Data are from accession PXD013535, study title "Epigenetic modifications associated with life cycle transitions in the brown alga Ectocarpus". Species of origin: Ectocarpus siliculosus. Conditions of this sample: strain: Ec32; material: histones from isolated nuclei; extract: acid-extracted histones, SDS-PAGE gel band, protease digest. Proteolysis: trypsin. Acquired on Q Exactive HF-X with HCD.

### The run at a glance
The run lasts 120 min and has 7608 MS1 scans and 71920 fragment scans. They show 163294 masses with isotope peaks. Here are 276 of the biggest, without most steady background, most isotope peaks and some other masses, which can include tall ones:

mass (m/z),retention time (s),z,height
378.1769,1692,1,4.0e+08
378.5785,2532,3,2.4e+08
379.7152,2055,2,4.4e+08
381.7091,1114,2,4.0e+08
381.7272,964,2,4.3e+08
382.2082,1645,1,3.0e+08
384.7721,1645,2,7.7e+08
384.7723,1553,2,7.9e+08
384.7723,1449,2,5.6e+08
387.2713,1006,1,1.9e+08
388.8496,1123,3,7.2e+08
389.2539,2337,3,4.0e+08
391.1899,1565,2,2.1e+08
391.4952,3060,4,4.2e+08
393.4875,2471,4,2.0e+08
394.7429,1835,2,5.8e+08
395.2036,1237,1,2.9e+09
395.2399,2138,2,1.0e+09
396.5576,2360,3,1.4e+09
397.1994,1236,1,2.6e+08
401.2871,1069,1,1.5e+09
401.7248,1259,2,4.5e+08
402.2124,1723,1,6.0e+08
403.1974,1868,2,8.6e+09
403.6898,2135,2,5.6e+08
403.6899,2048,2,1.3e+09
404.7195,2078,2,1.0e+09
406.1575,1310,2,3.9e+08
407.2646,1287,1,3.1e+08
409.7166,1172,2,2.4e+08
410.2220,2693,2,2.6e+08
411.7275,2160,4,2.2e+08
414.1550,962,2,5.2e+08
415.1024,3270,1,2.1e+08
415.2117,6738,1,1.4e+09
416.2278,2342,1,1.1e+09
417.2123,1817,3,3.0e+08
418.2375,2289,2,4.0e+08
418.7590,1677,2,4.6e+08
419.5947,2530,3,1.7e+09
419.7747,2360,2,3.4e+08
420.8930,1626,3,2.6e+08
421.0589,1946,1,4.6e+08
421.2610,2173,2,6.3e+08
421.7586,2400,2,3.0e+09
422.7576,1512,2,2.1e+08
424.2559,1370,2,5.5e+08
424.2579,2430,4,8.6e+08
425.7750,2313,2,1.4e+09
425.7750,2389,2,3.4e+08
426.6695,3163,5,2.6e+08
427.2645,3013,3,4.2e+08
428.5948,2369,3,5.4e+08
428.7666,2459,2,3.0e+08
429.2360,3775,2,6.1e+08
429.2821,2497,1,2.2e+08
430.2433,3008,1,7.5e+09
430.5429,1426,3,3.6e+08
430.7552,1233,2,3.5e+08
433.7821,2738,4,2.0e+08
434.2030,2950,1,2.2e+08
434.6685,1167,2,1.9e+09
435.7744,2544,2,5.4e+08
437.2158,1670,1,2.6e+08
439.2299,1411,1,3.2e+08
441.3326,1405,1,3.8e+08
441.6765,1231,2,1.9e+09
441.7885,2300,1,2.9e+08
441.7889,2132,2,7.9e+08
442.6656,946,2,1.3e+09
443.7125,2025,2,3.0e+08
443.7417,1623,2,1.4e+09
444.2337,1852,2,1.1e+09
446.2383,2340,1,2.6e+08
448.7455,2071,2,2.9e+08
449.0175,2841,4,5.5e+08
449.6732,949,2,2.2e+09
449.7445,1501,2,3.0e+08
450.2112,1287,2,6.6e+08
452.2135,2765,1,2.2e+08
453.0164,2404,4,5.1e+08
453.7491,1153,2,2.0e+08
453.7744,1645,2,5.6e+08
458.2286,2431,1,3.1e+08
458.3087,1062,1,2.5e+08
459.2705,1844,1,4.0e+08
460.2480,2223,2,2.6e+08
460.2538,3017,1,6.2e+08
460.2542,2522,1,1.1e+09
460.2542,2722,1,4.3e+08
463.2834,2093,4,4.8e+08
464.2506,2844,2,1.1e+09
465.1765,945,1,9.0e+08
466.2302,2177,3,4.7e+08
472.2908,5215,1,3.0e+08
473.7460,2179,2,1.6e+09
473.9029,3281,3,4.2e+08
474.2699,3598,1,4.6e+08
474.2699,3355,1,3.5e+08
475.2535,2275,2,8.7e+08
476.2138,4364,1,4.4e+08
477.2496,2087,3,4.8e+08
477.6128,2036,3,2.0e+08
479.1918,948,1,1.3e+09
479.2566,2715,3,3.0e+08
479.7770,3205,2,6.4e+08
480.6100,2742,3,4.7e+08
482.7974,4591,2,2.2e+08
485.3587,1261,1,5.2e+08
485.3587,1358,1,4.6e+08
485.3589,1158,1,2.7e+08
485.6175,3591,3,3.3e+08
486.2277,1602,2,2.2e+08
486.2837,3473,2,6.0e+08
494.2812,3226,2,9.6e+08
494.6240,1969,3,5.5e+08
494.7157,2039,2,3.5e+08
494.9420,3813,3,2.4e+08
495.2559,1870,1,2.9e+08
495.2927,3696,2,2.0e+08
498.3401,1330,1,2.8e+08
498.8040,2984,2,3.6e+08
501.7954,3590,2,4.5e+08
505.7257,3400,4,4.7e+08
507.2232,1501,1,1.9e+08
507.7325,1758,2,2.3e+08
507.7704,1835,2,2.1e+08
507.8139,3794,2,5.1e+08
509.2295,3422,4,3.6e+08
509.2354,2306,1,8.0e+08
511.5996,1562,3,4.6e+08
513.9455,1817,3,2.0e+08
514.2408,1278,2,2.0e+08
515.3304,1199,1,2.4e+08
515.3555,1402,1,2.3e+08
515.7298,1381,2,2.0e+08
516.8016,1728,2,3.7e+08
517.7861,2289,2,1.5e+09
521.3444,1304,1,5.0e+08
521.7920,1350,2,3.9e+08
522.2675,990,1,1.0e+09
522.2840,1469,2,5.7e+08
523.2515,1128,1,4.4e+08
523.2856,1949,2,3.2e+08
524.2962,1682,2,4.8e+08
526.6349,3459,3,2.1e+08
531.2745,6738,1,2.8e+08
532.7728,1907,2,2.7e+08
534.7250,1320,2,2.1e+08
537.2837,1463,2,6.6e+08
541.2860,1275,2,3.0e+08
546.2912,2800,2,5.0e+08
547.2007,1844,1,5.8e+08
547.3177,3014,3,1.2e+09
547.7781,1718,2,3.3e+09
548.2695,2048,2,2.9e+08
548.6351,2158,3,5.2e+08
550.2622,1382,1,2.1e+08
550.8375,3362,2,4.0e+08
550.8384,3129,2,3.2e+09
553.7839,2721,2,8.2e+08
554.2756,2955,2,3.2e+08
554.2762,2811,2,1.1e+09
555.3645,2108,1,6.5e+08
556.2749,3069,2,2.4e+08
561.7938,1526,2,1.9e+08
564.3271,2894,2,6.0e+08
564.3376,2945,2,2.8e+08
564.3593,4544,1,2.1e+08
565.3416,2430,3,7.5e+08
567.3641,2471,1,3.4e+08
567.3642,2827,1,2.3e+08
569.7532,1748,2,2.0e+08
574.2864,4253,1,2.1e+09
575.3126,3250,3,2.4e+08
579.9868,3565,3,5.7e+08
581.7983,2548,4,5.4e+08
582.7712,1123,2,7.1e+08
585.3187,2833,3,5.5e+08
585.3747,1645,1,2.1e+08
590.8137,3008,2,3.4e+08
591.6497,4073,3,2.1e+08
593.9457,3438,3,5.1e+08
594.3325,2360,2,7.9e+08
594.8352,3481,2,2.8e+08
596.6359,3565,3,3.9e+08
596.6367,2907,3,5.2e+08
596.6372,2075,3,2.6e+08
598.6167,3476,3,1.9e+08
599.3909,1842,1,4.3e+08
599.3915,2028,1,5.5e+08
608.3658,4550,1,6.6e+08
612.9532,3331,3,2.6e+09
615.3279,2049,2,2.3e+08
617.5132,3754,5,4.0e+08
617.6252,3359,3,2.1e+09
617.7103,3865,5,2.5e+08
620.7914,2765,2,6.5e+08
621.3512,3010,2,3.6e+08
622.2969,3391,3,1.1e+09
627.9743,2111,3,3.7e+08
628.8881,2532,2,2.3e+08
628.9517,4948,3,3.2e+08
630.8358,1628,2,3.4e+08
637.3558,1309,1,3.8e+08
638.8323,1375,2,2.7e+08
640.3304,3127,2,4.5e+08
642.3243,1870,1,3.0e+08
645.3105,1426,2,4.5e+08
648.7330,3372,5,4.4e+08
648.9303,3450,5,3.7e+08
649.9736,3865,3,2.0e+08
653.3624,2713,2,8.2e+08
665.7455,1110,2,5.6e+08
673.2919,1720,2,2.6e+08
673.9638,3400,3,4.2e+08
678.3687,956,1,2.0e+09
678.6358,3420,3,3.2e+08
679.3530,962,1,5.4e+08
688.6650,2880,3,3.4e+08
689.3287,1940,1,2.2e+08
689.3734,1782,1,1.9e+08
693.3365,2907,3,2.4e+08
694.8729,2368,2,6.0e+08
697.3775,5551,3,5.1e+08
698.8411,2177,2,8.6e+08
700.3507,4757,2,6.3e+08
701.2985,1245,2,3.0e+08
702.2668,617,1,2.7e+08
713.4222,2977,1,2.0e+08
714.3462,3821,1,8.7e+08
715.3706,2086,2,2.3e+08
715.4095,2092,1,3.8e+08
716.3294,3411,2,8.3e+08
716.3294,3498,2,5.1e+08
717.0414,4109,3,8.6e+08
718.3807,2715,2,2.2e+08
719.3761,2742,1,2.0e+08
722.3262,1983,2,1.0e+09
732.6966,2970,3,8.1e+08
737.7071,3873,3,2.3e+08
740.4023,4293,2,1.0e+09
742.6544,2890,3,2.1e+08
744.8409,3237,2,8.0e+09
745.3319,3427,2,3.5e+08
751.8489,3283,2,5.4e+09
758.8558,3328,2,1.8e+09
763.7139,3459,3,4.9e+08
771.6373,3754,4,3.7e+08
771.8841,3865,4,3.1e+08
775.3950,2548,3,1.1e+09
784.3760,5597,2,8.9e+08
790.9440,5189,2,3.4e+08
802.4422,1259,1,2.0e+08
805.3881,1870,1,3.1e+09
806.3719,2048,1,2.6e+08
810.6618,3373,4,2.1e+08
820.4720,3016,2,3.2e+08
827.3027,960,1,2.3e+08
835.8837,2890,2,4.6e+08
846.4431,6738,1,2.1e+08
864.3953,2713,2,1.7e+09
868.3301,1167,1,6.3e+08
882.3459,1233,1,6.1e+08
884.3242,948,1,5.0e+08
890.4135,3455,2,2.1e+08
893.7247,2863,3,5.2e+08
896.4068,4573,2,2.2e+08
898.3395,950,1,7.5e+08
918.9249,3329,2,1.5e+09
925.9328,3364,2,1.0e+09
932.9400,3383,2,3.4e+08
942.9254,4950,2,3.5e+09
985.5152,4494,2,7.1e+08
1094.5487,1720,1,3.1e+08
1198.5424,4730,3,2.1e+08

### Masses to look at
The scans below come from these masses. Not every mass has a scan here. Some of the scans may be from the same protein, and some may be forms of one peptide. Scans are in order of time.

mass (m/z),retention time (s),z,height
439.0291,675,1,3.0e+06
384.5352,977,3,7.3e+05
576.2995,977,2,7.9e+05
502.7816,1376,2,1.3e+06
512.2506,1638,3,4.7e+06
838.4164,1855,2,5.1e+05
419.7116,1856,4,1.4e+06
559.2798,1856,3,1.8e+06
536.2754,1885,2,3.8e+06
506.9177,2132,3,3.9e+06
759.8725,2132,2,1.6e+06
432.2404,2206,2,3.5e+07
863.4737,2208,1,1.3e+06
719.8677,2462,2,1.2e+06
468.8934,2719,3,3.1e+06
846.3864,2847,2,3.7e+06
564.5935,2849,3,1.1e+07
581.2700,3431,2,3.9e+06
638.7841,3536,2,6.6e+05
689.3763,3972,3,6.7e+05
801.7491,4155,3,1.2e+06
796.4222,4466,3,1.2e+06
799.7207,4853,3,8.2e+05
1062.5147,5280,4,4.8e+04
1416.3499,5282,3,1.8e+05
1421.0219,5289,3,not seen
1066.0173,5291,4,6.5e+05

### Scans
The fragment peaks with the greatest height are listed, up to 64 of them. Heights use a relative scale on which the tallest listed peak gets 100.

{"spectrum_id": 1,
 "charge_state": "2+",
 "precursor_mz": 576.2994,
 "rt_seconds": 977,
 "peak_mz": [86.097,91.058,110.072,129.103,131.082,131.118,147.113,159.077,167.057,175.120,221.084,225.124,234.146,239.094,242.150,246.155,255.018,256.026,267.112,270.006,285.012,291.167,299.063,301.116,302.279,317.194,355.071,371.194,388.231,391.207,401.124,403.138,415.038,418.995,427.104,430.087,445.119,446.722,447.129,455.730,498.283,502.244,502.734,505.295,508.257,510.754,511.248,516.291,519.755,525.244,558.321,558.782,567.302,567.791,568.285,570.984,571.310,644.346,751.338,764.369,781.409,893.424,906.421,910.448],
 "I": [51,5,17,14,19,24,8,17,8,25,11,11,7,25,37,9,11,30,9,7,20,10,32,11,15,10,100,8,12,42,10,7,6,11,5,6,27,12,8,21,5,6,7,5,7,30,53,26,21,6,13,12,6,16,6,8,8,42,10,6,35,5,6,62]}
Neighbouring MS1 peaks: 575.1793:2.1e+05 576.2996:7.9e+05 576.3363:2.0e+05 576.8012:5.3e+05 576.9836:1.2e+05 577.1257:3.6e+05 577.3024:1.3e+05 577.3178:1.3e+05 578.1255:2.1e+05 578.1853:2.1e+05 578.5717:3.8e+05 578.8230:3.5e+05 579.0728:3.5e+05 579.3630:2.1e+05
Top candidate: IQEHQQAAAR
Reliability: 99%
Not ruled out: none in contention
Source protein: Uncharacterized protein (Esi_0039_0042, D7FZW7)
Peaks accounted for:
y8: 910.45
y9-NH3(2+): 511.25
Imm-L/I: 86.10
y6: 644.35
y7(2+): 391.21
b2: 242.15
y7: 781.41
y9-H2O(2+): 510.75
y5: 516.29
y1: 175.12
y9(2+): 519.76
y8(2+): 455.73
Imm-H: 110.07
prec-NH3(2+): 567.79
y4: 388.23
y8-H2O(2+): 446.72
b2-NH3: 225.12
y3: 317.19
y2: 246.16
b3: 371.19
b4: 508.26
prec-H2O(2+): 567.30
b6: 764.37
y8-NH3: 893.42

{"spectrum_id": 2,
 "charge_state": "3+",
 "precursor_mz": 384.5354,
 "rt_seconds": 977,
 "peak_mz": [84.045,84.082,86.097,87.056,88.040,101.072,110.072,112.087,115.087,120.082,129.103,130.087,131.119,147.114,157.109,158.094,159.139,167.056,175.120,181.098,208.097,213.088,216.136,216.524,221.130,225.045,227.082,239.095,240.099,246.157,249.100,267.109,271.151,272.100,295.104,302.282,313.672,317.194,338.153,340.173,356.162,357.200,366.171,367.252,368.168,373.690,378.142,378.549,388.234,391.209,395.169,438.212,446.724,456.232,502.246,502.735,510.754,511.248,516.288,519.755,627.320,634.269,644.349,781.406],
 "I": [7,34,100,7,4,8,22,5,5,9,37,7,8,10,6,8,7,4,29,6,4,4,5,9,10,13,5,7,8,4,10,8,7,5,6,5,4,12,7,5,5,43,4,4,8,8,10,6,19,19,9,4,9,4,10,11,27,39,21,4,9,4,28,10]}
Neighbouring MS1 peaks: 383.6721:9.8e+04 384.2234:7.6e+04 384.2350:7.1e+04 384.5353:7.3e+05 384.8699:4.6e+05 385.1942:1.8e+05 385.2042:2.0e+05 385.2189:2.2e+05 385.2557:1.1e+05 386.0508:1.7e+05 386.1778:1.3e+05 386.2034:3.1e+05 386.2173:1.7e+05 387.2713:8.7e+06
The same neutral mass as scan 1, in a different charge state and at about the same time. The peaks in common include scan 1's y2, y3, y4, y5, y6, y7, y7(2+) and y9(2+).
Top candidate: IQEHQQAAAR
Reliability: 99%
Not ruled out: none in contention
Source protein: Uncharacterized protein (Esi_0039_0042, D7FZW7)
Peaks accounted for:
Imm-L/I: 86.10
y9-NH3(2+): 511.25
y1: 175.12
y6: 644.35
y9-H2O(2+): 510.75
Imm-H: 110.07
y5: 516.29
y7(2+): 391.21
y4: 388.23
y3: 317.19
int(EH-H2O): 249.10
y7: 781.41
y6-NH3: 627.32
int(QEH): 395.17
y8-H2O(2+): 446.72
int(EH): 267.11
Imm-Q: 101.07
y1-NH3: 158.09
Imm-E-H2O: 84.05
y1-H2O: 157.11
Imm-R-NH3: 112.09
y2: 246.16
y9(2+): 519.76

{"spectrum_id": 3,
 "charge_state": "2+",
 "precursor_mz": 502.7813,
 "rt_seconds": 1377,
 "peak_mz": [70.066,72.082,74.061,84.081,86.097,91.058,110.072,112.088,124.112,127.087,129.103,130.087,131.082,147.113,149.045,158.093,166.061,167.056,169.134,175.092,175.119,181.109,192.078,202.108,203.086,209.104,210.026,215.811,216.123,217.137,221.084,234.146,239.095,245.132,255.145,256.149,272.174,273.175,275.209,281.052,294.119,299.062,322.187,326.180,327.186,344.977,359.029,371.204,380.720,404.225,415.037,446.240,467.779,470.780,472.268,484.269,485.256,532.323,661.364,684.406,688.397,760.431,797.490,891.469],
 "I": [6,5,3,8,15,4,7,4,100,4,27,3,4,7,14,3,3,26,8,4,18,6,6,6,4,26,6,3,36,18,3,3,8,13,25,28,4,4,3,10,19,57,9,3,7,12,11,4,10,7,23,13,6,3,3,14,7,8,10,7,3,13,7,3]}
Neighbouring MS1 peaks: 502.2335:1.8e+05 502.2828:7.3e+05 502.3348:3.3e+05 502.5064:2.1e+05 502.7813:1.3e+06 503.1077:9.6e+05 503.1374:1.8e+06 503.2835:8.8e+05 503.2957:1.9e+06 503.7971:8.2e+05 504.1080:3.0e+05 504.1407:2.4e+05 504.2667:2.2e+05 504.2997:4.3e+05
Top candidate: IMVEKATGR
Reliability: 99%
Not ruled out: none in contention
Source protein: RRM domain-containing protein (Esi_0079_0044, D7G6S0)
Peaks accounted for:
y1: 175.12
a2: 217.14
Imm-L/I: 86.10
b2: 245.13
y8(2+): 446.24
y7: 760.43
y6: 661.36
y7(2+): 380.72
Imm-K-NH3: 84.08
y5: 532.32
y4: 404.23
Imm-V: 72.08
Imm-R-NH3: 112.09
y1-NH3: 158.09
y8: 891.47
Imm-T: 74.06
Likely also present: AHILSIHSK (2+), giving y1 147.11, b2 209.10, y2 234.15, b3 322.19, y3 371.20, y6 684.41, y7 797.49

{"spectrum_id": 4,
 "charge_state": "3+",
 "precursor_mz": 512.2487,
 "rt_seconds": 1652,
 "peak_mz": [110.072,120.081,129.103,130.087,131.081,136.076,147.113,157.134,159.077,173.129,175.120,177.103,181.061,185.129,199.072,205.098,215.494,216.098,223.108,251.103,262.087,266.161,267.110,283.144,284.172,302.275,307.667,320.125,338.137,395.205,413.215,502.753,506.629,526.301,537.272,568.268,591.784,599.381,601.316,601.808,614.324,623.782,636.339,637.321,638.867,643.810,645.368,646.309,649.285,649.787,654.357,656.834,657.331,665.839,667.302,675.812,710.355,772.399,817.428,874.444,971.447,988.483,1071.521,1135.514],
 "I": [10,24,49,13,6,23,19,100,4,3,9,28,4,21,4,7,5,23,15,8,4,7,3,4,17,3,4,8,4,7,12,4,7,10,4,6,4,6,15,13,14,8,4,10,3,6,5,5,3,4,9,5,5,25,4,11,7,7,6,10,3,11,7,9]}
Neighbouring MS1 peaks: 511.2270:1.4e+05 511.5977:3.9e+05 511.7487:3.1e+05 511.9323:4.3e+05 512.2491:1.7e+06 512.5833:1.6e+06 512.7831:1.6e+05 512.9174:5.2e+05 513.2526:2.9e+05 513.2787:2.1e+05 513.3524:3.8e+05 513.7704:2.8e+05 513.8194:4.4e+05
Top candidate: AISQM(+15.99)NGYQIEHK
Reliability: 99%
Not ruled out: none in contention
Source protein: RRM domain-containing protein (Esi_0079_0044, D7G6S0)
Peaks accounted for:
a2: 157.13
y1-H2O: 129.10
Imm-Y: 136.08
int(SQ): 216.10
b2: 185.13
y1: 147.11
y2: 284.17
y1-NH3: 130.09
y3: 413.22
y8: 988.48
y11(2+): 675.81
y4: 526.30
Imm-H: 110.07
y7: 874.44
y5: 654.36
y9: 1135.51
y10-NH3(2+): 623.78
y2-H2O: 266.16
y9-CH4SO: 1071.52
y3-H2O: 395.21
y9(2+): 568.27
y6: 817.43
y11-CH4SO(2+): 643.81
y11-NH3(2+): 667.30
y5-H2O: 636.34
int(M(+15.99)N): 262.09
y8-NH3: 971.45
int(EH): 267.11

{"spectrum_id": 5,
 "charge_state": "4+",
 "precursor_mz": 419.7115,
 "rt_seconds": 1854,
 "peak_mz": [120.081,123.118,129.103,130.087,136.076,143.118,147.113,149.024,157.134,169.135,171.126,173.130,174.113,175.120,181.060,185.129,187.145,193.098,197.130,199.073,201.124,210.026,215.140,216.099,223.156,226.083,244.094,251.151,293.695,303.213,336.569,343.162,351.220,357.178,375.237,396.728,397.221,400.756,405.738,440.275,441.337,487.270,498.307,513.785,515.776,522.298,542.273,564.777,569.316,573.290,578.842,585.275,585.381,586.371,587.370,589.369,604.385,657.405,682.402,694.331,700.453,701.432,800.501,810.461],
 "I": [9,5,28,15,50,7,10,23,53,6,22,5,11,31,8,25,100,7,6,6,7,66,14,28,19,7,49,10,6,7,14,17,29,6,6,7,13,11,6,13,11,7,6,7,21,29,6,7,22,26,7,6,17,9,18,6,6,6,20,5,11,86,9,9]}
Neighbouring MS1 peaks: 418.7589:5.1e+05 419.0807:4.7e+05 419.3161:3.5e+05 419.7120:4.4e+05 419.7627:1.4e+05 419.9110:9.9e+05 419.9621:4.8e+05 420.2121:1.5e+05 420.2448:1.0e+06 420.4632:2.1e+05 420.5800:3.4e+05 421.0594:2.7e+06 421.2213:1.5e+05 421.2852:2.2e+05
Top candidate: AISQMN(+0.98)GYQIEHKR
Reliability: 90%
Not ruled out: none in contention
Source protein: RRM domain-containing protein (Esi_0079_0044, D7G6S0)
Peaks accounted for:
a2: 157.13
Imm-Y: 136.08
y1: 175.12
y9(2+): 573.29
b2: 185.13
y4: 569.32
y8(2+): 515.78
y5: 682.40
y6-NH3(2+): 397.22
y3: 440.28
y6: 810.46
y2: 303.21
y6-H2O(2+): 396.73
y7(2+): 487.27
y9-NH3(2+): 564.78
y6(2+): 405.74
y11-NH3(2+): 694.33

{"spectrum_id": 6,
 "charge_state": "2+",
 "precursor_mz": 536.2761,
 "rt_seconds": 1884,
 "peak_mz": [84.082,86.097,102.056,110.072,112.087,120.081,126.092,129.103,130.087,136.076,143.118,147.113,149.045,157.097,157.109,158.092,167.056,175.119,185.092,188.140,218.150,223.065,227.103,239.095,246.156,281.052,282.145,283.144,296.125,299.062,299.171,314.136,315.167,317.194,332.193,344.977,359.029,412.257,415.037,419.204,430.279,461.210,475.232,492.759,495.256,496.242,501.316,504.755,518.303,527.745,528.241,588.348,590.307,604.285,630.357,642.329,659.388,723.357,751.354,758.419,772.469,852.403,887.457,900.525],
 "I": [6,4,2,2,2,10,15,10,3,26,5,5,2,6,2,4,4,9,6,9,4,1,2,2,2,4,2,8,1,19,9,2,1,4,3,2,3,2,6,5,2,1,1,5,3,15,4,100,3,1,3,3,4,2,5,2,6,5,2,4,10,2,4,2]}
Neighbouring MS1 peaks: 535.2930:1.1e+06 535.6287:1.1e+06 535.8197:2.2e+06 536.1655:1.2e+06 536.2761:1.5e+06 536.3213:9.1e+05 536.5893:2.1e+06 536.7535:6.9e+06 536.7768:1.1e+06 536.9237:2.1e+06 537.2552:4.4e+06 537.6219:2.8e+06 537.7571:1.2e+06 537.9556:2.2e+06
Top candidate: SPEQEALAAR
Reliability: 99%
Not ruled out: none in contention
Source protein: Uncharacterized protein (Esi_0039_0042, D7FZW7)
Peaks accounted for:
y1: 175.12
a2: 157.10
b2: 185.09
y9(2+): 492.76
y6: 630.36
Imm-L/I: 86.10
y7: 758.42
y1-NH3: 158.09
y3: 317.19
y5: 501.32
y8: 887.46
Imm-R-NH3: 112.09
Imm-E: 102.06
b3: 314.14
y1-H2O: 157.11
y2: 246.16
y4: 430.28
b3-H2O: 296.13

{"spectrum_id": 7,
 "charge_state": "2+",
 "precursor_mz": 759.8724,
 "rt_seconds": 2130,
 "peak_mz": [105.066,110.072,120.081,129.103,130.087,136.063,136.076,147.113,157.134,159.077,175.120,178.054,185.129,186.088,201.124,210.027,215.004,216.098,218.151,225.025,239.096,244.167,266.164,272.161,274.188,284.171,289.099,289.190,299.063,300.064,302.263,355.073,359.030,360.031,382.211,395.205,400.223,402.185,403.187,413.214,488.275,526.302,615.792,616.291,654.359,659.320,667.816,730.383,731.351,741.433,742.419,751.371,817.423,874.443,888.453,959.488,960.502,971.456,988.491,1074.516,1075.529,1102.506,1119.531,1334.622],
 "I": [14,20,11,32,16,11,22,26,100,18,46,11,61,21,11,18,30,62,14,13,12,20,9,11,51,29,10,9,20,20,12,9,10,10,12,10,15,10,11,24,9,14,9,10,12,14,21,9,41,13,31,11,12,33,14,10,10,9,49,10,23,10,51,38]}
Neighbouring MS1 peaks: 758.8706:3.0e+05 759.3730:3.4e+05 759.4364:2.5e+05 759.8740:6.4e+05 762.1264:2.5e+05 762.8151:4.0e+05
Compared with scan 4, the neutral mass is about 15.99 Da lighter. Recurring here: scan 4's y1, y2, y3, y4, y5, y6, y7 and y8. Moved by the same mass, divided by the ion's charge: scan 4's y9 to 1119.53, y11(2+) to 667.82.
Top candidate: AISQMNGYQIEHK
Reliability: 99%
Not ruled out: none in contention
Source protein: RRM domain-containing protein (Esi_0079_0044, D7G6S0)
Peaks accounted for:
a2: 157.13
int(SQ): 216.10
b2: 185.13
y9: 1119.53
y8: 988.49
y11: 1334.62
y7: 874.44
y1-H2O: 129.10
y2: 284.17
y1: 147.11
y3: 413.21
Imm-Y: 136.08
y11(2+): 667.82
a3: 244.17
Imm-H: 110.07
y1-NH3: 130.09
b4: 400.22
y4: 526.30
y5: 654.36
y6: 817.42
b4-H2O: 382.21
int(IS): 201.12
prec-NH3(2+): 751.37
b3: 272.16
y3-H2O: 395.21
y9-NH3: 1102.51
y10-NH3(2+) M+1: 616.29
y10-NH3(2+): 615.79
y8-NH3: 971.46
y2-H2O: 266.16

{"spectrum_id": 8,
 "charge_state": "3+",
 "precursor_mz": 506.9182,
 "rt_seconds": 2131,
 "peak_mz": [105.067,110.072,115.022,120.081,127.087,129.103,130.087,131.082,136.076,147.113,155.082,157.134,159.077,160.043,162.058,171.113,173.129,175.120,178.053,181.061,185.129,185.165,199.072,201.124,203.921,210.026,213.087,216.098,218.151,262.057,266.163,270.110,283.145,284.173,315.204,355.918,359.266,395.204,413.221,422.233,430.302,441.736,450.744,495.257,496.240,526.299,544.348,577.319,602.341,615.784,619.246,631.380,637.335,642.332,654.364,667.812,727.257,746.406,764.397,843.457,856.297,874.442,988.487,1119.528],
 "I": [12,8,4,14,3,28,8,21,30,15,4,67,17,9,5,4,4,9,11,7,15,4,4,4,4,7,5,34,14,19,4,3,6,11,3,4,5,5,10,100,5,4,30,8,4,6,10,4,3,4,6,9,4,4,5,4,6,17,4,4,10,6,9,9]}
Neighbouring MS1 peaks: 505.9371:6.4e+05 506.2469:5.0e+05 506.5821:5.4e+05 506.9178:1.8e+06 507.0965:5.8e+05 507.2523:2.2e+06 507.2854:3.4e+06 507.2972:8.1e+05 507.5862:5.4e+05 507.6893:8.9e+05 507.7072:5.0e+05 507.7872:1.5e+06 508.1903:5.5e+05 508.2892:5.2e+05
The same neutral mass as scan 7, in a different charge state and at about the same time. The peaks in common include that scan's y1, y2, y4, y5, y7, y8, y9 and y11(2+).
Top candidate: AISQMNGYQIEHK
Reliability: 99%
Not ruled out: none in contention
Source protein: RRM domain-containing protein (Esi_0079_0044, D7G6S0)
Peaks accounted for:
a2: 157.13
Imm-Y: 136.08
y1-H2O: 129.10
y1: 147.11
b2: 185.13
y2: 284.17
y8: 988.49
y9: 1119.53
y1-NH3: 130.09
Imm-H: 110.07
y7: 874.44
y4: 526.30
y5: 654.36
y3-H2O: 395.20
y2-H2O: 266.16
y5-NH3: 637.34
y11(2+): 667.81
y10-NH3(2+): 615.78

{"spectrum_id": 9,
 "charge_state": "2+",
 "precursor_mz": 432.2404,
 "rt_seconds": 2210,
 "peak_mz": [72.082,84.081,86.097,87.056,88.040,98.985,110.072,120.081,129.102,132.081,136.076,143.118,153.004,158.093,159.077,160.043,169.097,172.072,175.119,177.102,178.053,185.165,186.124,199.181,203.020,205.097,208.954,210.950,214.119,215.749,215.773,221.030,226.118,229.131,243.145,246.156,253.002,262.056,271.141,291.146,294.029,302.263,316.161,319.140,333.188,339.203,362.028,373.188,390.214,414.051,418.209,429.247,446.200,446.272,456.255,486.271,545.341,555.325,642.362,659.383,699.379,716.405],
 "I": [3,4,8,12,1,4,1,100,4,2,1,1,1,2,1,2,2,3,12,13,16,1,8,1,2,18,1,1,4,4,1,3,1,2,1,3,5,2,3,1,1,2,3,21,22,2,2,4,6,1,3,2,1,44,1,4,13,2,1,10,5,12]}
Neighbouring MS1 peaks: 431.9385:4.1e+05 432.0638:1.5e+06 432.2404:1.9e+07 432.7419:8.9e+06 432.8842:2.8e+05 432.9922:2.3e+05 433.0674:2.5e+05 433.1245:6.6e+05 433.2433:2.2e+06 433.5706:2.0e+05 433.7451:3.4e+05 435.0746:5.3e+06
Top candidate: FGNVISAR
Reliability: 99%
Not ruled out: none in contention
Source protein: RRM domain-containing protein (Esi_0079_0044, D7G6S0)
Peaks accounted for:
Imm-F: 120.08
y4: 446.27
y3: 333.19
b3: 319.14
b2: 205.10
a2: 177.10
y5: 545.34
y7: 716.41
Imm-N: 87.06
y1: 175.12
y6: 659.38
Imm-L/I: 86.10
int(NV-CO): 186.12
a4: 390.21
y7-NH3: 699.38
int(NV): 214.12
y3-NH3: 316.16
int(GN): 172.07
Imm-V: 72.08
y2: 246.16
int(GNV): 271.14
b4: 418.21
y1-NH3: 158.09
y2-NH3: 229.13
y4-NH3: 429.25
int(SA): 159.08
a3: 291.15
y6-NH3: 642.36

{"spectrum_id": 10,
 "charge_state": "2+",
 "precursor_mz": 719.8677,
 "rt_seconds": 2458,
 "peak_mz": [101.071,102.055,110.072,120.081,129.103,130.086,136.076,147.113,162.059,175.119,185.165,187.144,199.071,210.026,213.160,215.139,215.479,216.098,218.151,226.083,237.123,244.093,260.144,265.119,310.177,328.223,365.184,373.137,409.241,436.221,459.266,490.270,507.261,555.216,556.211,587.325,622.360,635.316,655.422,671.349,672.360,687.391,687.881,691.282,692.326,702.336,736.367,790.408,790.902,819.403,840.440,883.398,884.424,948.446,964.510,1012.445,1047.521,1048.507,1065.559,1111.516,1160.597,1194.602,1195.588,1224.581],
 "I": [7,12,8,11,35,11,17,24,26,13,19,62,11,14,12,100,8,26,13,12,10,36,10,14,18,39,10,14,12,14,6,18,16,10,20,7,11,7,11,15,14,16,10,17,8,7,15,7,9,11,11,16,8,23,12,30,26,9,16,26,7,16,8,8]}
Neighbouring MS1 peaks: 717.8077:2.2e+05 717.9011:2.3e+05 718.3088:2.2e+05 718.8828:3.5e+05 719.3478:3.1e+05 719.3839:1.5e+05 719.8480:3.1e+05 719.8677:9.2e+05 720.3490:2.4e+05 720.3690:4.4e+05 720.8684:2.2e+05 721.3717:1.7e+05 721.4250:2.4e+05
Top candidate: TLIVEM(+15.99)TQAAM(+15.99)AK
Reliability: 99%
Not ruled out: none in contention
Source protein: Uncharacterized protein (Esi_0039_0042, D7FZW7)
Peaks accounted for:
b2: 215.14
a2: 187.14
b3: 328.22
y1-H2O: 129.10
y9: 1012.45
y10-CH4SO: 1047.52
y10: 1111.52
y1: 147.11
y9-CH4SO: 948.45
y8: 883.40
y5: 507.26
y7: 736.37
y4: 436.22
y2: 218.15
Imm-E: 102.06
y8-CH4SO: 819.40
y1-NH3: 130.09
y3: 365.18
y6: 635.32
Imm-Q: 101.07
y11-CH4SO: 1160.60

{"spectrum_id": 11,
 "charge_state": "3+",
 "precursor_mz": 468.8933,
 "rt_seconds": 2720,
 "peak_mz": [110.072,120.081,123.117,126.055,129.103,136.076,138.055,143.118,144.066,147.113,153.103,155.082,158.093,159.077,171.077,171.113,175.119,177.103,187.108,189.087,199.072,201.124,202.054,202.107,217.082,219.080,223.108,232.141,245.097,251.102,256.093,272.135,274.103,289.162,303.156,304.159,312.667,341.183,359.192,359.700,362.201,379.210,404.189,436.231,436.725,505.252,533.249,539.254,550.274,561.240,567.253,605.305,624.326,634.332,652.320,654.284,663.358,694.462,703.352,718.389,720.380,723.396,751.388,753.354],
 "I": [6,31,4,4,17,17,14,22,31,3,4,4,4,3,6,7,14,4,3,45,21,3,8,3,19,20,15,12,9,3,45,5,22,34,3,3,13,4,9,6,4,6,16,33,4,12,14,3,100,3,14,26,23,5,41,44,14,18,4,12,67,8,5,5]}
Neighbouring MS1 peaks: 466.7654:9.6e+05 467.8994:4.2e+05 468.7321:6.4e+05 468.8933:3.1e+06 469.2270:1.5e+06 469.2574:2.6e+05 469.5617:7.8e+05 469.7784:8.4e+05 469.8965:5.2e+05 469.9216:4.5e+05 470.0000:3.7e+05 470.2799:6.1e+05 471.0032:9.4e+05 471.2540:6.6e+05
Top candidate: SRGFGFVSYDNR
Reliability: 99%
Not ruled out: none in contention
Source protein: RRM domain-containing protein (Esi_0079_0044, D7G6S0)
Peaks accounted for:
y5: 654.28
b6: 652.32
y2: 289.16
Imm-F: 120.08
a6: 624.33
Imm-Y: 136.08
y3: 404.19
y1: 175.12
y4: 567.25
b5: 505.25
a7: 723.40
b7: 751.39
y2-NH3: 272.14
y6: 753.35
y1-NH3: 158.09

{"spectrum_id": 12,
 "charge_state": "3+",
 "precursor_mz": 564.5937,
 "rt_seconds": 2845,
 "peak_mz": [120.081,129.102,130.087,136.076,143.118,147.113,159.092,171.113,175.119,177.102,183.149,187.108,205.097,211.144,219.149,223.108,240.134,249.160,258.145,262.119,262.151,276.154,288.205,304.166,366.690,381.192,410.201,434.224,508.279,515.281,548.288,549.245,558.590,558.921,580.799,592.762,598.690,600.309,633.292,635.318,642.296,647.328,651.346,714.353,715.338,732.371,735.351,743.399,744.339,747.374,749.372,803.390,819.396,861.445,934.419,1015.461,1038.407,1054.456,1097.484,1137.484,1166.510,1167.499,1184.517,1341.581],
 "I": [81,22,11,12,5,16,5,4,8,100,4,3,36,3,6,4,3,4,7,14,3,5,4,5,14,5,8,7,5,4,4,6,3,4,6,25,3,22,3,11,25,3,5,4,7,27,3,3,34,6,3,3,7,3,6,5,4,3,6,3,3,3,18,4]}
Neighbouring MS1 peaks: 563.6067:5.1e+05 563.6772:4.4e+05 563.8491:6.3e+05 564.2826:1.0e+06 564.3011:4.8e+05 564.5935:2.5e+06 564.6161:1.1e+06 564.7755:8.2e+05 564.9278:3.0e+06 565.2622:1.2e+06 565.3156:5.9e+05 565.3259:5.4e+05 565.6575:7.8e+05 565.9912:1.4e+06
Top candidate: GFGFVSYDNRDSAEK
Reliability: 99%
Not ruled out: none in contention
Source protein: RRM domain-containing protein (Esi_0079_0044, D7G6S0)
Peaks accounted for:
a2: 177.10
Imm-F: 120.08
b2: 205.10
y13(2+): 744.34
y11(2+): 642.30
y10(2+): 592.76
y1-H2O: 129.10
y10: 1184.52
y1: 147.11
b3: 262.12
Imm-Y: 136.08
y1-NH3: 130.09
y7(2+): 410.20
y4: 434.22
y7: 819.40
y2-H2O: 258.15
y5: 549.25
y9: 1097.48
y8: 934.42
y2: 276.15
int(GFV): 304.17
prec-NH3(3+): 558.92
int(VS): 187.11
y10-H2O: 1166.51
y11-H2O(2+): 633.29
y10-NH3: 1167.50
prec-H2O(3+): 558.59

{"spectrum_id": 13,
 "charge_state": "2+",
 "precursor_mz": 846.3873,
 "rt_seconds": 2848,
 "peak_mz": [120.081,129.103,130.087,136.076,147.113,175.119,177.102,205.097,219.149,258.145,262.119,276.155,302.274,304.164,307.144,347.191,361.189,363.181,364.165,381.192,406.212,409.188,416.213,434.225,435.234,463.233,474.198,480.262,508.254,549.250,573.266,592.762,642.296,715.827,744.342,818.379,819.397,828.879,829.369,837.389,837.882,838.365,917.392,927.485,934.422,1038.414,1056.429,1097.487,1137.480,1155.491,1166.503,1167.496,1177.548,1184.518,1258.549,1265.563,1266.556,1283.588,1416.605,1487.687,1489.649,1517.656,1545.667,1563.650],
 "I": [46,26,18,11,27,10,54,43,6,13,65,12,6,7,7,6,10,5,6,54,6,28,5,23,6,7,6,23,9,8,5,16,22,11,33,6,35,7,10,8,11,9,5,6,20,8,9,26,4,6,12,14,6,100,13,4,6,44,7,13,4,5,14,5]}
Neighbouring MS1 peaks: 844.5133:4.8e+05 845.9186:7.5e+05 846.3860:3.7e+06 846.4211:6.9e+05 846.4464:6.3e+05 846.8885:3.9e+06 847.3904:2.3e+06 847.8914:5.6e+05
The same neutral mass as scan 12, in a different charge state and at about the same time. Shared peaks include scan 12's y5, y7, y8, y9, y10, y10(2+), y11(2+) and y13(2+).
Top candidate: GFGFVSYDNRDSAEK
Reliability: 99%
Not ruled out: none in contention
Source protein: RRM domain-containing protein (Esi_0079_0044, D7G6S0)
Peaks accounted for:
y10: 1184.52
b3: 262.12
a4: 381.19
a2: 177.10
Imm-F: 120.08
y11: 1283.59
b2: 205.10
y7: 819.40
y13(2+): 744.34
b4: 409.19
y1: 147.11
y1-H2O: 129.10
y9: 1097.49
a5: 480.26
y4: 434.23
y11(2+): 642.30
y8: 934.42
y1-NH3: 130.09
y10(2+): 592.76
y10-NH3: 1167.50
b14: 1545.67
y2-H2O: 258.15
y13: 1487.69
b11: 1258.55
y2: 276.16
y10-H2O: 1166.50
prec-NH3(2+): 837.88
Imm-Y: 136.08
y12(2+): 715.83
b5: 508.25
prec-H2O(2+): 837.39
y5: 549.25
int(GFV): 304.16
y3: 347.19
y11-NH3: 1266.56
y4-H2O: 416.21
y8-NH3: 917.39

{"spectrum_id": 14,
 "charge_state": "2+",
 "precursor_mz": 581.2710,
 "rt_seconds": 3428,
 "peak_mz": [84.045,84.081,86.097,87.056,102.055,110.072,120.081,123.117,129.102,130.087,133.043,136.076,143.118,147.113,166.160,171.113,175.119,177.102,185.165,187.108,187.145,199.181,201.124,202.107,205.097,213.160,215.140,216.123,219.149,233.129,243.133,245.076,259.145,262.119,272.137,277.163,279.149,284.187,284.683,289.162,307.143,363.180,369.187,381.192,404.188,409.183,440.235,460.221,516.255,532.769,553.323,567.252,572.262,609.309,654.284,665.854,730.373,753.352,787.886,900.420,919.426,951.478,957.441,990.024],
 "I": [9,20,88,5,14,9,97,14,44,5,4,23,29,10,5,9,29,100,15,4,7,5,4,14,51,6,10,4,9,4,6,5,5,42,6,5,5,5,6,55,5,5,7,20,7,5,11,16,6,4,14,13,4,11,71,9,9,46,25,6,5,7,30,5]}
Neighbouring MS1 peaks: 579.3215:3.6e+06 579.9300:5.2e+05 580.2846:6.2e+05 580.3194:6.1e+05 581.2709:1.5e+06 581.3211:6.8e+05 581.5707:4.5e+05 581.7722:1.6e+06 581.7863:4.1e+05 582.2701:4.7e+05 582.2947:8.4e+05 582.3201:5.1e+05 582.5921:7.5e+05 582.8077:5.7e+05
Against scan 11, this peptide measures about 243.13 Da lighter. Recurring here: scan 11's y1, y2, y3, y4, y5 and y6. Moved by the same mass: scan 11's b5 to 262.12 (b3 here), b6 to 409.18 (b4 here).
Top candidate: GFGFVSYDNR
Reliability: 99%
Not ruled out: none in contention
Source protein: RRM domain-containing protein (Esi_0079_0044, D7G6S0)
Peaks accounted for:
a2: 177.10
Imm-F: 120.08
y5: 654.28
y2: 289.16
b2: 205.10
y6: 753.35
b3: 262.12
y8: 957.44
y1: 175.12
Imm-Y: 136.08
a4: 381.19
y4: 567.25
y3: 404.19
y7: 900.42
y2-NH3: 272.14
b4: 409.18
Imm-N: 87.06
int(VS): 187.11
prec-H2O(2+): 572.26

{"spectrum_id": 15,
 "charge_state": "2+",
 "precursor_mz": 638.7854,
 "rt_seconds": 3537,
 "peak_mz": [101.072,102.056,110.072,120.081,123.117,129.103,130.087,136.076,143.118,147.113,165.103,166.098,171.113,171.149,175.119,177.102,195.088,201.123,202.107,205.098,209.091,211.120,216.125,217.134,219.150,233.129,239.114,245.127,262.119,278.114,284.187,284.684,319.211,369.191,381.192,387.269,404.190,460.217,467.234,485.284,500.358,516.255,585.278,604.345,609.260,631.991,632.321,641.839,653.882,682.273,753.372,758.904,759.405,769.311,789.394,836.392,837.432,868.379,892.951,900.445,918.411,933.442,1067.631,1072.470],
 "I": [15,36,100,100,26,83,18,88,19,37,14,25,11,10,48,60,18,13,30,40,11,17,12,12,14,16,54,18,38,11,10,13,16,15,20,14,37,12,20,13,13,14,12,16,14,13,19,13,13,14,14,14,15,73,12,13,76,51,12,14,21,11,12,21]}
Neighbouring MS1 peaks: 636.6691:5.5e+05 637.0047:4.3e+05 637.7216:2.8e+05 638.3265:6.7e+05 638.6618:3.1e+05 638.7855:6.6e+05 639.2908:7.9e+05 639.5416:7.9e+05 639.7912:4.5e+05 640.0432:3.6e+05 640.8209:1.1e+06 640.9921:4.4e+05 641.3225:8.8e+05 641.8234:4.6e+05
Relative to scan 14, this peptide measures about 115.03 Da heavier. Recurring here: scan 14's b2 and b3. Moved by the same mass: that scan's y2 to 404.19 (y3 here), y5 to 769.31 (y6 here), y6 to 868.38 (y7 here), y8 to 1072.47 (y9 here).
Top candidate: GFGFVSYDNRD
Reliability: 99%
Not ruled out: none in contention
Source protein: RRM domain-containing protein (Esi_0079_0044, D7G6S0)
Peaks accounted for:
Imm-F: 120.08
Imm-Y: 136.08
y6: 769.31
a2: 177.10
y7: 868.38
b2: 205.10
b3: 262.12
y3: 404.19
y9: 1072.47

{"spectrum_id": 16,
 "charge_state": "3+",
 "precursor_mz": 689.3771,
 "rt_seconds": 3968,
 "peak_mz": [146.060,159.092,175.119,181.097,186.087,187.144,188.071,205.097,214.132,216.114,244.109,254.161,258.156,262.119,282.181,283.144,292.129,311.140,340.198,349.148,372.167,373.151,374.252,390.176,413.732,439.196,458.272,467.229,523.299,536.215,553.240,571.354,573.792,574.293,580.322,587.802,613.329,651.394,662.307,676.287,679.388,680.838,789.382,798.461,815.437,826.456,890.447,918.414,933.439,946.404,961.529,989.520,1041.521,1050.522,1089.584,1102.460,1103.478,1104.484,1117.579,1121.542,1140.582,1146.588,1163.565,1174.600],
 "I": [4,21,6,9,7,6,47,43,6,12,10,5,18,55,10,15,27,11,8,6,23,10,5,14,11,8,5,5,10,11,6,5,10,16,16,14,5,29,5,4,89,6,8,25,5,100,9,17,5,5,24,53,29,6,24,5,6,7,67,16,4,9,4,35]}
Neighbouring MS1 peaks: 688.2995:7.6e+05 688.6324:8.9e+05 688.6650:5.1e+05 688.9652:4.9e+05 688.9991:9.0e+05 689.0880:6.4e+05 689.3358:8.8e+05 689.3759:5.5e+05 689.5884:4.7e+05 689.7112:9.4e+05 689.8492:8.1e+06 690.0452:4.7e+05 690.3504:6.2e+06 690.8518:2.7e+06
Top candidate: VSLIGDVNKVPEEDLPSVR
Reliability: 90%
Not ruled out: none in contention
Source protein: Uncharacterized protein (Esi_0039_0042, D7FZW7)
Peaks accounted for:
y9: 1041.52
b3-H2O: 282.18
y1: 175.12
y7: 815.44
y5: 571.35
y4: 458.27
y10: 1140.58

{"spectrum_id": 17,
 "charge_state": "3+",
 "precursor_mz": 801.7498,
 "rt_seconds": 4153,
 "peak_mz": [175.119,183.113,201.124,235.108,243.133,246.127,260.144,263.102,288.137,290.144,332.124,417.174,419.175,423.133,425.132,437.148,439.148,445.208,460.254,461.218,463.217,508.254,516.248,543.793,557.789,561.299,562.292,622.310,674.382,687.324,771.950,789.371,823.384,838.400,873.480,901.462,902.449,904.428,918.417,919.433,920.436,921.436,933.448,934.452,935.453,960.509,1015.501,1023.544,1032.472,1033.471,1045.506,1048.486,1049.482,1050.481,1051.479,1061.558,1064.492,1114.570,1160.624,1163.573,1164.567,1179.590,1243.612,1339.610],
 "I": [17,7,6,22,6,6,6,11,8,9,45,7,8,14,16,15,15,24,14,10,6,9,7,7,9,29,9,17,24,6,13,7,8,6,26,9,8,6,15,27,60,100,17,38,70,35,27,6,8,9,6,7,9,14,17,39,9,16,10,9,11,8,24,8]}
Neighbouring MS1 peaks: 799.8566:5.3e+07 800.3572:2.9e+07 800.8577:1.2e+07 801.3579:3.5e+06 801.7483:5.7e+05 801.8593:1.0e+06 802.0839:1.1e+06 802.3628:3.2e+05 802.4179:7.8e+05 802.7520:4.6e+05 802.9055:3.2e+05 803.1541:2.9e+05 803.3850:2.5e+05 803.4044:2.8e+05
Top candidate: AM(+15.99)IAHFITGGVEVTSAQITAVDR
Reliability: 99%
Not ruled out: none in contention
Source protein: Uncharacterized protein (Esi_0039_0042, D7FZW7)
Peaks accounted for:
y10: 1061.56
y9: 960.51
y5: 561.30
b10: 1015.50
y8: 873.48
y6: 674.38
b12: 1243.61
b12(2+): 622.31
y1: 175.12
b11: 1114.57
y4: 460.25
y11: 1160.62
b8: 901.46
b10(2+): 508.25
b11(2+): 557.79
y2: 290.14
b6: 687.32

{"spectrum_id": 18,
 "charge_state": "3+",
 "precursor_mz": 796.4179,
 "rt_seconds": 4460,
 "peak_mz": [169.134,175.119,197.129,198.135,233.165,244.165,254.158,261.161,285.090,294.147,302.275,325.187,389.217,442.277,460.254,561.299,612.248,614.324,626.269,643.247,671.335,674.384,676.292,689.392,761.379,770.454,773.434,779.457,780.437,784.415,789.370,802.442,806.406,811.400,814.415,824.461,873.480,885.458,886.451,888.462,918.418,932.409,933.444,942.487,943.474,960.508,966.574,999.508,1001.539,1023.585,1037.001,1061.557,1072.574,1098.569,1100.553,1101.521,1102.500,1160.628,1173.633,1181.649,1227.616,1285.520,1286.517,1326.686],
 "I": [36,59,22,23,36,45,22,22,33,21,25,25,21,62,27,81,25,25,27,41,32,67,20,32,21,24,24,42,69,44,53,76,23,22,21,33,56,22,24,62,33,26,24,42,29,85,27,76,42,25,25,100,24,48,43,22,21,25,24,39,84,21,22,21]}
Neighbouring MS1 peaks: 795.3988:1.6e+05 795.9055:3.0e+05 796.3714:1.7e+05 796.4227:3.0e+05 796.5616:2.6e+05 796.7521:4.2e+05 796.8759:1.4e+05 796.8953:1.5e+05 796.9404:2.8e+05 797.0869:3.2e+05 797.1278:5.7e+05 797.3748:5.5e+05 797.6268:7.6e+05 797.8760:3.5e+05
Compared with scan 17, the neutral mass is about 16.00 Da lighter. The peaks in common include scan 17's y1, y4, y5, y6, y8, y9, y10 and y11. Moved by the same mass: that scan's b6 to 671.34, b8 to 885.46, b10 to 999.51, b11 to 1098.57, b12 to 1227.62.
Top candidate: AMIAHFITGGVEVTSAQITAVDR
Reliability: 99%
Not ruled out: none in contention
Source protein: Uncharacterized protein (Esi_0039_0042, D7FZW7)
Peaks accounted for:
y10: 1061.56
y9: 960.51
b12: 1227.62
y5: 561.30
b10: 999.51
y7: 802.44
y6: 674.38
y1: 175.12
y8: 873.48
b11: 1098.57
b7: 784.42
b9: 942.49
int(FI-CO): 233.17
b6: 671.34
y4: 460.25
y11: 1160.63
b8: 885.46
int(FI): 261.16
b13: 1326.69
y3: 389.22

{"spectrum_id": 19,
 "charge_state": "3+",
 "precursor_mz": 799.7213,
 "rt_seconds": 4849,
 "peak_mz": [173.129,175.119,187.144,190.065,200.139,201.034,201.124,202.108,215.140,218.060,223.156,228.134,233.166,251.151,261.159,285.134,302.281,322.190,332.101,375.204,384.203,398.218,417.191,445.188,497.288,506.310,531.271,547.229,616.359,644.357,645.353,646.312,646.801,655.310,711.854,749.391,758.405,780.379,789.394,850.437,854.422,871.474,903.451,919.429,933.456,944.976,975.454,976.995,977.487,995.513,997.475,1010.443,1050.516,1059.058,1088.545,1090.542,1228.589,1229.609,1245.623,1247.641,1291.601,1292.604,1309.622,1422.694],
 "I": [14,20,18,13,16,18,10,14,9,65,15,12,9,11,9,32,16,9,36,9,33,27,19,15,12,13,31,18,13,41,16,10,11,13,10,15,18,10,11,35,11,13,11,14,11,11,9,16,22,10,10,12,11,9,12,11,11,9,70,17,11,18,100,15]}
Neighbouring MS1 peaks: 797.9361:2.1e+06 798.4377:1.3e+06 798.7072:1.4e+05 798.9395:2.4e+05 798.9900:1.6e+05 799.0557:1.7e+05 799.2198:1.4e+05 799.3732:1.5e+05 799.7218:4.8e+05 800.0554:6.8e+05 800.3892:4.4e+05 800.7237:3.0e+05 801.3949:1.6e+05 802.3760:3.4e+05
Top candidate: GC(+57.02)NLFVFHIPNTM(+15.99)TNEALFR
Reliability: 99%
Not ruled out: none in contention
Source protein: RRM domain-containing protein (Esi_0079_0044, D7G6S0)
Peaks accounted for:
y11: 1309.62
y11-CH4SO: 1245.62
b2: 218.06
b3: 332.10
y7: 850.44
int(VFH): 384.20
int(FH): 285.13
int(FVFH): 531.27
int(FHI): 398.22
y1: 175.12
a4: 417.19
y11-NH3: 1292.60
y16(2+): 977.00
int(NL-CO): 200.14
int(HI-CO): 223.16
y12: 1422.69
b4: 445.19
y6: 749.39
y4: 506.31
y11(2+): 655.31
a2: 190.07
int(NL): 228.13
int(VFHI): 497.29
b9: 1088.55
int(HI): 251.15
y18(2+): 1090.54
y11-NH3(2+): 646.80
y11-H2O: 1291.60
y15(2+): 903.45
y8: 997.48
y11-H2O(2+): 646.31
y12(2+): 711.85
y13(2+): 780.38
int(LF): 261.16
y2: 322.19
y6(2+): 375.20
int(LF-CO): 233.17
b8: 975.45

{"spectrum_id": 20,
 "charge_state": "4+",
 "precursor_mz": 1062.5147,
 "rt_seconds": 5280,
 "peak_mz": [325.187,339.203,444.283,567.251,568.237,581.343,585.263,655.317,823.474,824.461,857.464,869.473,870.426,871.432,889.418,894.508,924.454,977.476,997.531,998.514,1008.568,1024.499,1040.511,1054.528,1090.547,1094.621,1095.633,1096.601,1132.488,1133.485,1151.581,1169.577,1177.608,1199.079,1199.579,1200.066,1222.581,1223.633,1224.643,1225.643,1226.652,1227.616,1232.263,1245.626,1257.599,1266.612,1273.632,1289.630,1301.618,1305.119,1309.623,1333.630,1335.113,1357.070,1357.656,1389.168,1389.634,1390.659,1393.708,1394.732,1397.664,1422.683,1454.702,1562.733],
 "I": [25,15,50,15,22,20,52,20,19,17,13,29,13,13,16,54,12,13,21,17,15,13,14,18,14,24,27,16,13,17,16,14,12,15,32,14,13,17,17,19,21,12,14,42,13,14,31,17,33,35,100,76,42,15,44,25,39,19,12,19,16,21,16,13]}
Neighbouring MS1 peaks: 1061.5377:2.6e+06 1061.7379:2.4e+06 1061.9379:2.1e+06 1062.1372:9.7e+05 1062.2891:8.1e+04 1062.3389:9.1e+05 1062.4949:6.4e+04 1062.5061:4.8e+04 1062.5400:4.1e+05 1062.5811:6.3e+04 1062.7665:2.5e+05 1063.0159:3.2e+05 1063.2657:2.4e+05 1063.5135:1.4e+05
Compared with scan 19, the neutral mass is about 1849.89 Da heavier. Shared peaks include scan 19's y11, y11(2+), y12 and y18(2+).
Top candidate: STNPGQPIQTTTNLQGPDGC(+57.02)NLFVFHIPNTM(+15.99)TNEALFR
Reliability: 60%
Not ruled out: another sequence or form, probability 40%
Source protein: RRM domain-containing protein (Esi_0079_0044, D7G6S0), if the peptide is right
Peaks accounted for:
y11: 1309.62
y23(2+): 1333.63
b6: 585.26
y11-CH4SO: 1245.63
y22(2+): 1305.12
y20(2+) M+1: 1199.58
int(IPN): 325.19
y24-NH3(2+): 1389.17
b6-NH3: 568.24
y12: 1422.68
y11(2+): 655.32
y23(3+): 889.42
y24(2+): 1397.66
b6-H2O: 567.25
int(QPI): 339.20
y20(2+): 1199.08
y18(2+): 1090.55
y22(3+): 870.43
b10: 1024.50

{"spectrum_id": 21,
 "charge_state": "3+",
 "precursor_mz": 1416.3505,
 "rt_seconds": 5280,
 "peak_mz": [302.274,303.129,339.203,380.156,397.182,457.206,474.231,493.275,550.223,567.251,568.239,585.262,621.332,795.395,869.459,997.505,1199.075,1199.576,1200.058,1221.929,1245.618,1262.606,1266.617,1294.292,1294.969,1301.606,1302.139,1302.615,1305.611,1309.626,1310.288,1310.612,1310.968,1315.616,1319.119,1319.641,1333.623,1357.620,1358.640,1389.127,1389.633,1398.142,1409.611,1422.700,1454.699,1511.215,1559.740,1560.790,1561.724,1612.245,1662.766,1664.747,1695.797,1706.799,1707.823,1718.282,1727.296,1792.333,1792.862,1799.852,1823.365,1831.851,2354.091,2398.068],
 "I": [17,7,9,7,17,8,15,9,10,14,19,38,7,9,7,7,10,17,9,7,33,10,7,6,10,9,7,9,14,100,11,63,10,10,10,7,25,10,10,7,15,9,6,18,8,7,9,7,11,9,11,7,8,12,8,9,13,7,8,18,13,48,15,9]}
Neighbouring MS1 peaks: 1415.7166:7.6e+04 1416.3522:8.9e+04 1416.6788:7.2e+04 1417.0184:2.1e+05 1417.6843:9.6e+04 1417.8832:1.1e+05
Top candidate: STNPGQPIQTTTNLQGPDGC(+57.02)NLFVFHIPNTM(+15.99)TNEALFR
Reliability: 90%
Not ruled out: none in contention
Source protein: RRM domain-containing protein (Esi_0079_0044, D7G6S0)
Peaks accounted for:
y11: 1309.63
b6: 585.26
y11-CH4SO: 1245.62
y23(2+): 1333.62
b6-NH3: 568.24
y12: 1422.70
y20(2+) M+1: 1199.58
int(NPGQ): 397.18
y24-NH3(2+) M+1: 1389.63
b6-H2O: 567.25
y32-NH3(2+): 1823.37
y14: 1706.80
y27(2+): 1561.72
y29(2+): 1662.77
y20(2+): 1199.08
int(QPI): 339.20
y30-NH3(2+): 1718.28
y28(2+): 1612.25
int(PGQPI): 493.28
b8: 795.40
y13: 1559.74
b5: 457.21
y26(2+): 1511.22
b3: 303.13
y24-NH3(2+): 1389.13
int(PGQPIQ): 621.33

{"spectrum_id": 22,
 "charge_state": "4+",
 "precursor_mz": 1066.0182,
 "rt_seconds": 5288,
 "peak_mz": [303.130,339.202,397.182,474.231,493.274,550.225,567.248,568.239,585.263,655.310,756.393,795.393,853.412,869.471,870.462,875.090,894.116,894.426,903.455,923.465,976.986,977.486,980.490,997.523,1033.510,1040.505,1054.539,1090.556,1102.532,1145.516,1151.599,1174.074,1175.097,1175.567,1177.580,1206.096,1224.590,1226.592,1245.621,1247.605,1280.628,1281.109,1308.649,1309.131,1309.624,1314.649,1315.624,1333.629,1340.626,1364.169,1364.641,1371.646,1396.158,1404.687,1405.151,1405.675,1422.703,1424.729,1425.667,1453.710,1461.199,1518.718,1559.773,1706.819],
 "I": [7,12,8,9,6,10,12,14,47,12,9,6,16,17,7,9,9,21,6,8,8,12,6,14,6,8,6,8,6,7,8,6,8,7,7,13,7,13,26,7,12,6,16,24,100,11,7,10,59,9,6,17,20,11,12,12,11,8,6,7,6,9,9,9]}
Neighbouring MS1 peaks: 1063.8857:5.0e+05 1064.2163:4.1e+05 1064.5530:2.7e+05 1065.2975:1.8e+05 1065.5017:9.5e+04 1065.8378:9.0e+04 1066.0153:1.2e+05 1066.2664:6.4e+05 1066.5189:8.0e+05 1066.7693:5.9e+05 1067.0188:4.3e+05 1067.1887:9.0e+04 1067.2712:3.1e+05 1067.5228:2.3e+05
Against scan 21, the neutral mass is about 14.01 Da heavier. The peaks in common include scan 21's b3, b6, b8, y11, y12, y13 and y14.
Top candidate: STNPGQPIQTTTNLQGPD(+14.02)GC(+57.02)NLFVFHIPNTM(+15.99)TNEALFR
Reliability: 90%
Not ruled out: none in contention
Source protein: RRM domain-containing protein (Esi_0079_0044, D7G6S0)
Peaks accounted for:
y11: 1309.62
b13: 1340.63
b6: 585.26
y11-CH4SO: 1245.62
y24-NH3(2+): 1396.16
b6-NH3: 568.24
b12: 1226.59
y16(2+) M+1: 977.49
b6-H2O: 567.25
y11(2+): 655.31
int(QPI): 339.20
y12-NH3: 1405.68
y12: 1422.70
y24(2+): 1404.69
y13: 1559.77
y22(3+): 875.09
y14: 1706.82
y18(2+): 1090.56
b9: 923.47
y16(2+): 976.99
int(NPGQ): 397.18
b3: 303.13
b14: 1453.71
y15(2+): 903.46
b8: 795.39
int(PGQPI): 493.27
y17(2+): 1033.51
y25(2+): 1461.20

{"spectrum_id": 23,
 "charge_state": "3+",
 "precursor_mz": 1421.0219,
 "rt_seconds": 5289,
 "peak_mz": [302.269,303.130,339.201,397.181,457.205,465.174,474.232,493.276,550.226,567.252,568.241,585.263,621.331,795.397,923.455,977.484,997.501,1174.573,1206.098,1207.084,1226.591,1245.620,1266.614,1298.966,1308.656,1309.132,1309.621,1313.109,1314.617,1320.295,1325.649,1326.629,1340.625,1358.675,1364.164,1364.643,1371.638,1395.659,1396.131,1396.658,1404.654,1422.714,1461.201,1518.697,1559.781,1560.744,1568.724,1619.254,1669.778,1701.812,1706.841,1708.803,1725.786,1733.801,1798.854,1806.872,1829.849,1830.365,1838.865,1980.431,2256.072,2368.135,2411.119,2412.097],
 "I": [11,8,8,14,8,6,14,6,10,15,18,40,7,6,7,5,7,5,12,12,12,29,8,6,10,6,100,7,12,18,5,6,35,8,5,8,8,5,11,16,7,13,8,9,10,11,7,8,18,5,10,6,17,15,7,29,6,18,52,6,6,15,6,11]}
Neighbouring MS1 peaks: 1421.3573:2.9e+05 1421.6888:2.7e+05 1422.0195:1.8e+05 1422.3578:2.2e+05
The same neutral mass as scan 22, in a different charge state and at about the same time. Shared peaks include that scan's b9, b12, b13, y11, y12, y13, y14 and y25(2+).
Top candidate: STNPGQPIQTTTNLQGPD(+14.02)GC(+57.02)NLFVFHIPNTM(+15.99)TNEALFR
Reliability: 90%
Not ruled out: none in contention
Source protein: RRM domain-containing protein (Esi_0079_0044, D7G6S0)
Peaks accounted for:
y11: 1309.62
y32(2+): 1838.87
b6: 585.26
b13: 1340.63
y11-CH4SO: 1245.62
b6-NH3: 568.24
y32-NH3(2+): 1830.37
y29(2+): 1669.78
b6-H2O: 567.25
y30(2+): 1733.80
int(NPGQ): 397.18
y12: 1422.71
b12: 1226.59
y24-NH3(2+): 1396.13
y13: 1559.78
y14: 1706.84
int(QPI): 339.20
y28(2+): 1619.25
y25(2+): 1461.20
b3: 303.13
b5: 457.21
y27(2+): 1568.72
int(PGQPIQ): 621.33
y24(2+): 1404.65
b9: 923.46
b8: 795.40
int(PGQPI): 493.28
y24-H2O(2+): 1395.66

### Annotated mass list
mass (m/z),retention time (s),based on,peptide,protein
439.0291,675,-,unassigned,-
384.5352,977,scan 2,IQEHQQAAAR,Uncharacterized protein (D7FZW7)
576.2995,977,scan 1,IQEHQQAAAR,Uncharacterized protein (D7FZW7)
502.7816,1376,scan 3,IMVEKATGR,RRM domain-containing protein (D7G6S0)
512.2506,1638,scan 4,AISQM(+15.99)NGYQIEHK,RRM domain-containing protein (D7G6S0)
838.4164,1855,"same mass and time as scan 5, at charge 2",AISQMN(+0.98)GYQIEHKR,RRM domain-containing protein (D7G6S0)
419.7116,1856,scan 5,AISQMN(+0.98)GYQIEHKR,RRM domain-containing protein (D7G6S0)
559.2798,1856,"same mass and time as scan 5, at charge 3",AISQMN(+0.98)GYQIEHKR,RRM domain-containing protein (D7G6S0)
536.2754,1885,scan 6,SPEQEALAAR,Uncharacterized protein (D7FZW7)
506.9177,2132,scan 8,AISQMNGYQIEHK,RRM domain-containing protein (D7G6S0)
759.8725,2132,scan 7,AISQMNGYQIEHK,RRM domain-containing protein (D7G6S0)
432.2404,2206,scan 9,FGNVISAR,RRM domain-containing protein (D7G6S0)
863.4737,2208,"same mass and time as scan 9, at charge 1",FGNVISAR,RRM domain-containing protein (D7G6S0)
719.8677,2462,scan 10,TLIVEM(+15.99)TQAAM(+15.99)AK,Uncharacterized protein (D7FZW7)
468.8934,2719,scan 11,SRGFGFVSYDNR,RRM domain-containing protein (D7G6S0)
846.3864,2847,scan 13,GFGFVSYDNRDSAEK,RRM domain-containing protein (D7G6S0)
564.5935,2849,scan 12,GFGFVSYDNRDSAEK,RRM domain-containing protein (D7G6S0)
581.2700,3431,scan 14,GFGFVSYDNR,RRM domain-containing protein (D7G6S0)
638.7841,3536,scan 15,GFGFVSYDNRD,RRM domain-containing protein (D7G6S0)
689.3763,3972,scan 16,VSLIGDVNKVPEEDLPSVR,Uncharacterized protein (D7FZW7)
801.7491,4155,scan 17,AM(+15.99)IAHFITGGVEVTSAQITAVDR,Uncharacterized protein (D7FZW7)
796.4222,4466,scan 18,AMIAHFITGGVEVTSAQITAVDR,Uncharacterized protein (D7FZW7)
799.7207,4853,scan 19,GC(+57.02)NLFVFHIPNTM(+15.99)TNEALFR,RRM domain-containing protein (D7G6S0)
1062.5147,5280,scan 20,STNPGQPIQTTTNLQGPDGC(+57.02)NLFVFHIPNTM(+15.99)TNEALFR (uncertain),"RRM domain-containing protein (D7G6S0), if the peptide is right"
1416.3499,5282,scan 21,STNPGQPIQTTTNLQGPDGC(+57.02)NLFVFHIPNTM(+15.99)TNEALFR,RRM domain-containing protein (D7G6S0)
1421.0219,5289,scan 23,STNPGQPIQTTTNLQGPD(+14.02)GC(+57.02)NLFVFHIPNTM(+15.99)TNEALFR,RRM domain-containing protein (D7G6S0)
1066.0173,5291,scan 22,STNPGQPIQTTTNLQGPD(+14.02)GC(+57.02)NLFVFHIPNTM(+15.99)TNEALFR,RRM domain-containing protein (D7G6S0)

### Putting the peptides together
- Scans 1, 2, 6, 10, 16, 17 and 18: 5 peptides of Uncharacterized protein (Esi_0039_0042, D7FZW7). These scans cover residues 38-57, 140-158, 233-255 and 288-300 of its 300 residues.
- Scans 3, 4, 5, 7, 8, 9, 11, 12, 13, 14, 15, 19, 21, 22 and 23: 10 peptides of RRM domain-containing protein (Esi_0079_0044, D7G6S0). These scans cover residues 142-179 and 184-231 of its 473 residues. Scan 20 may belong here too.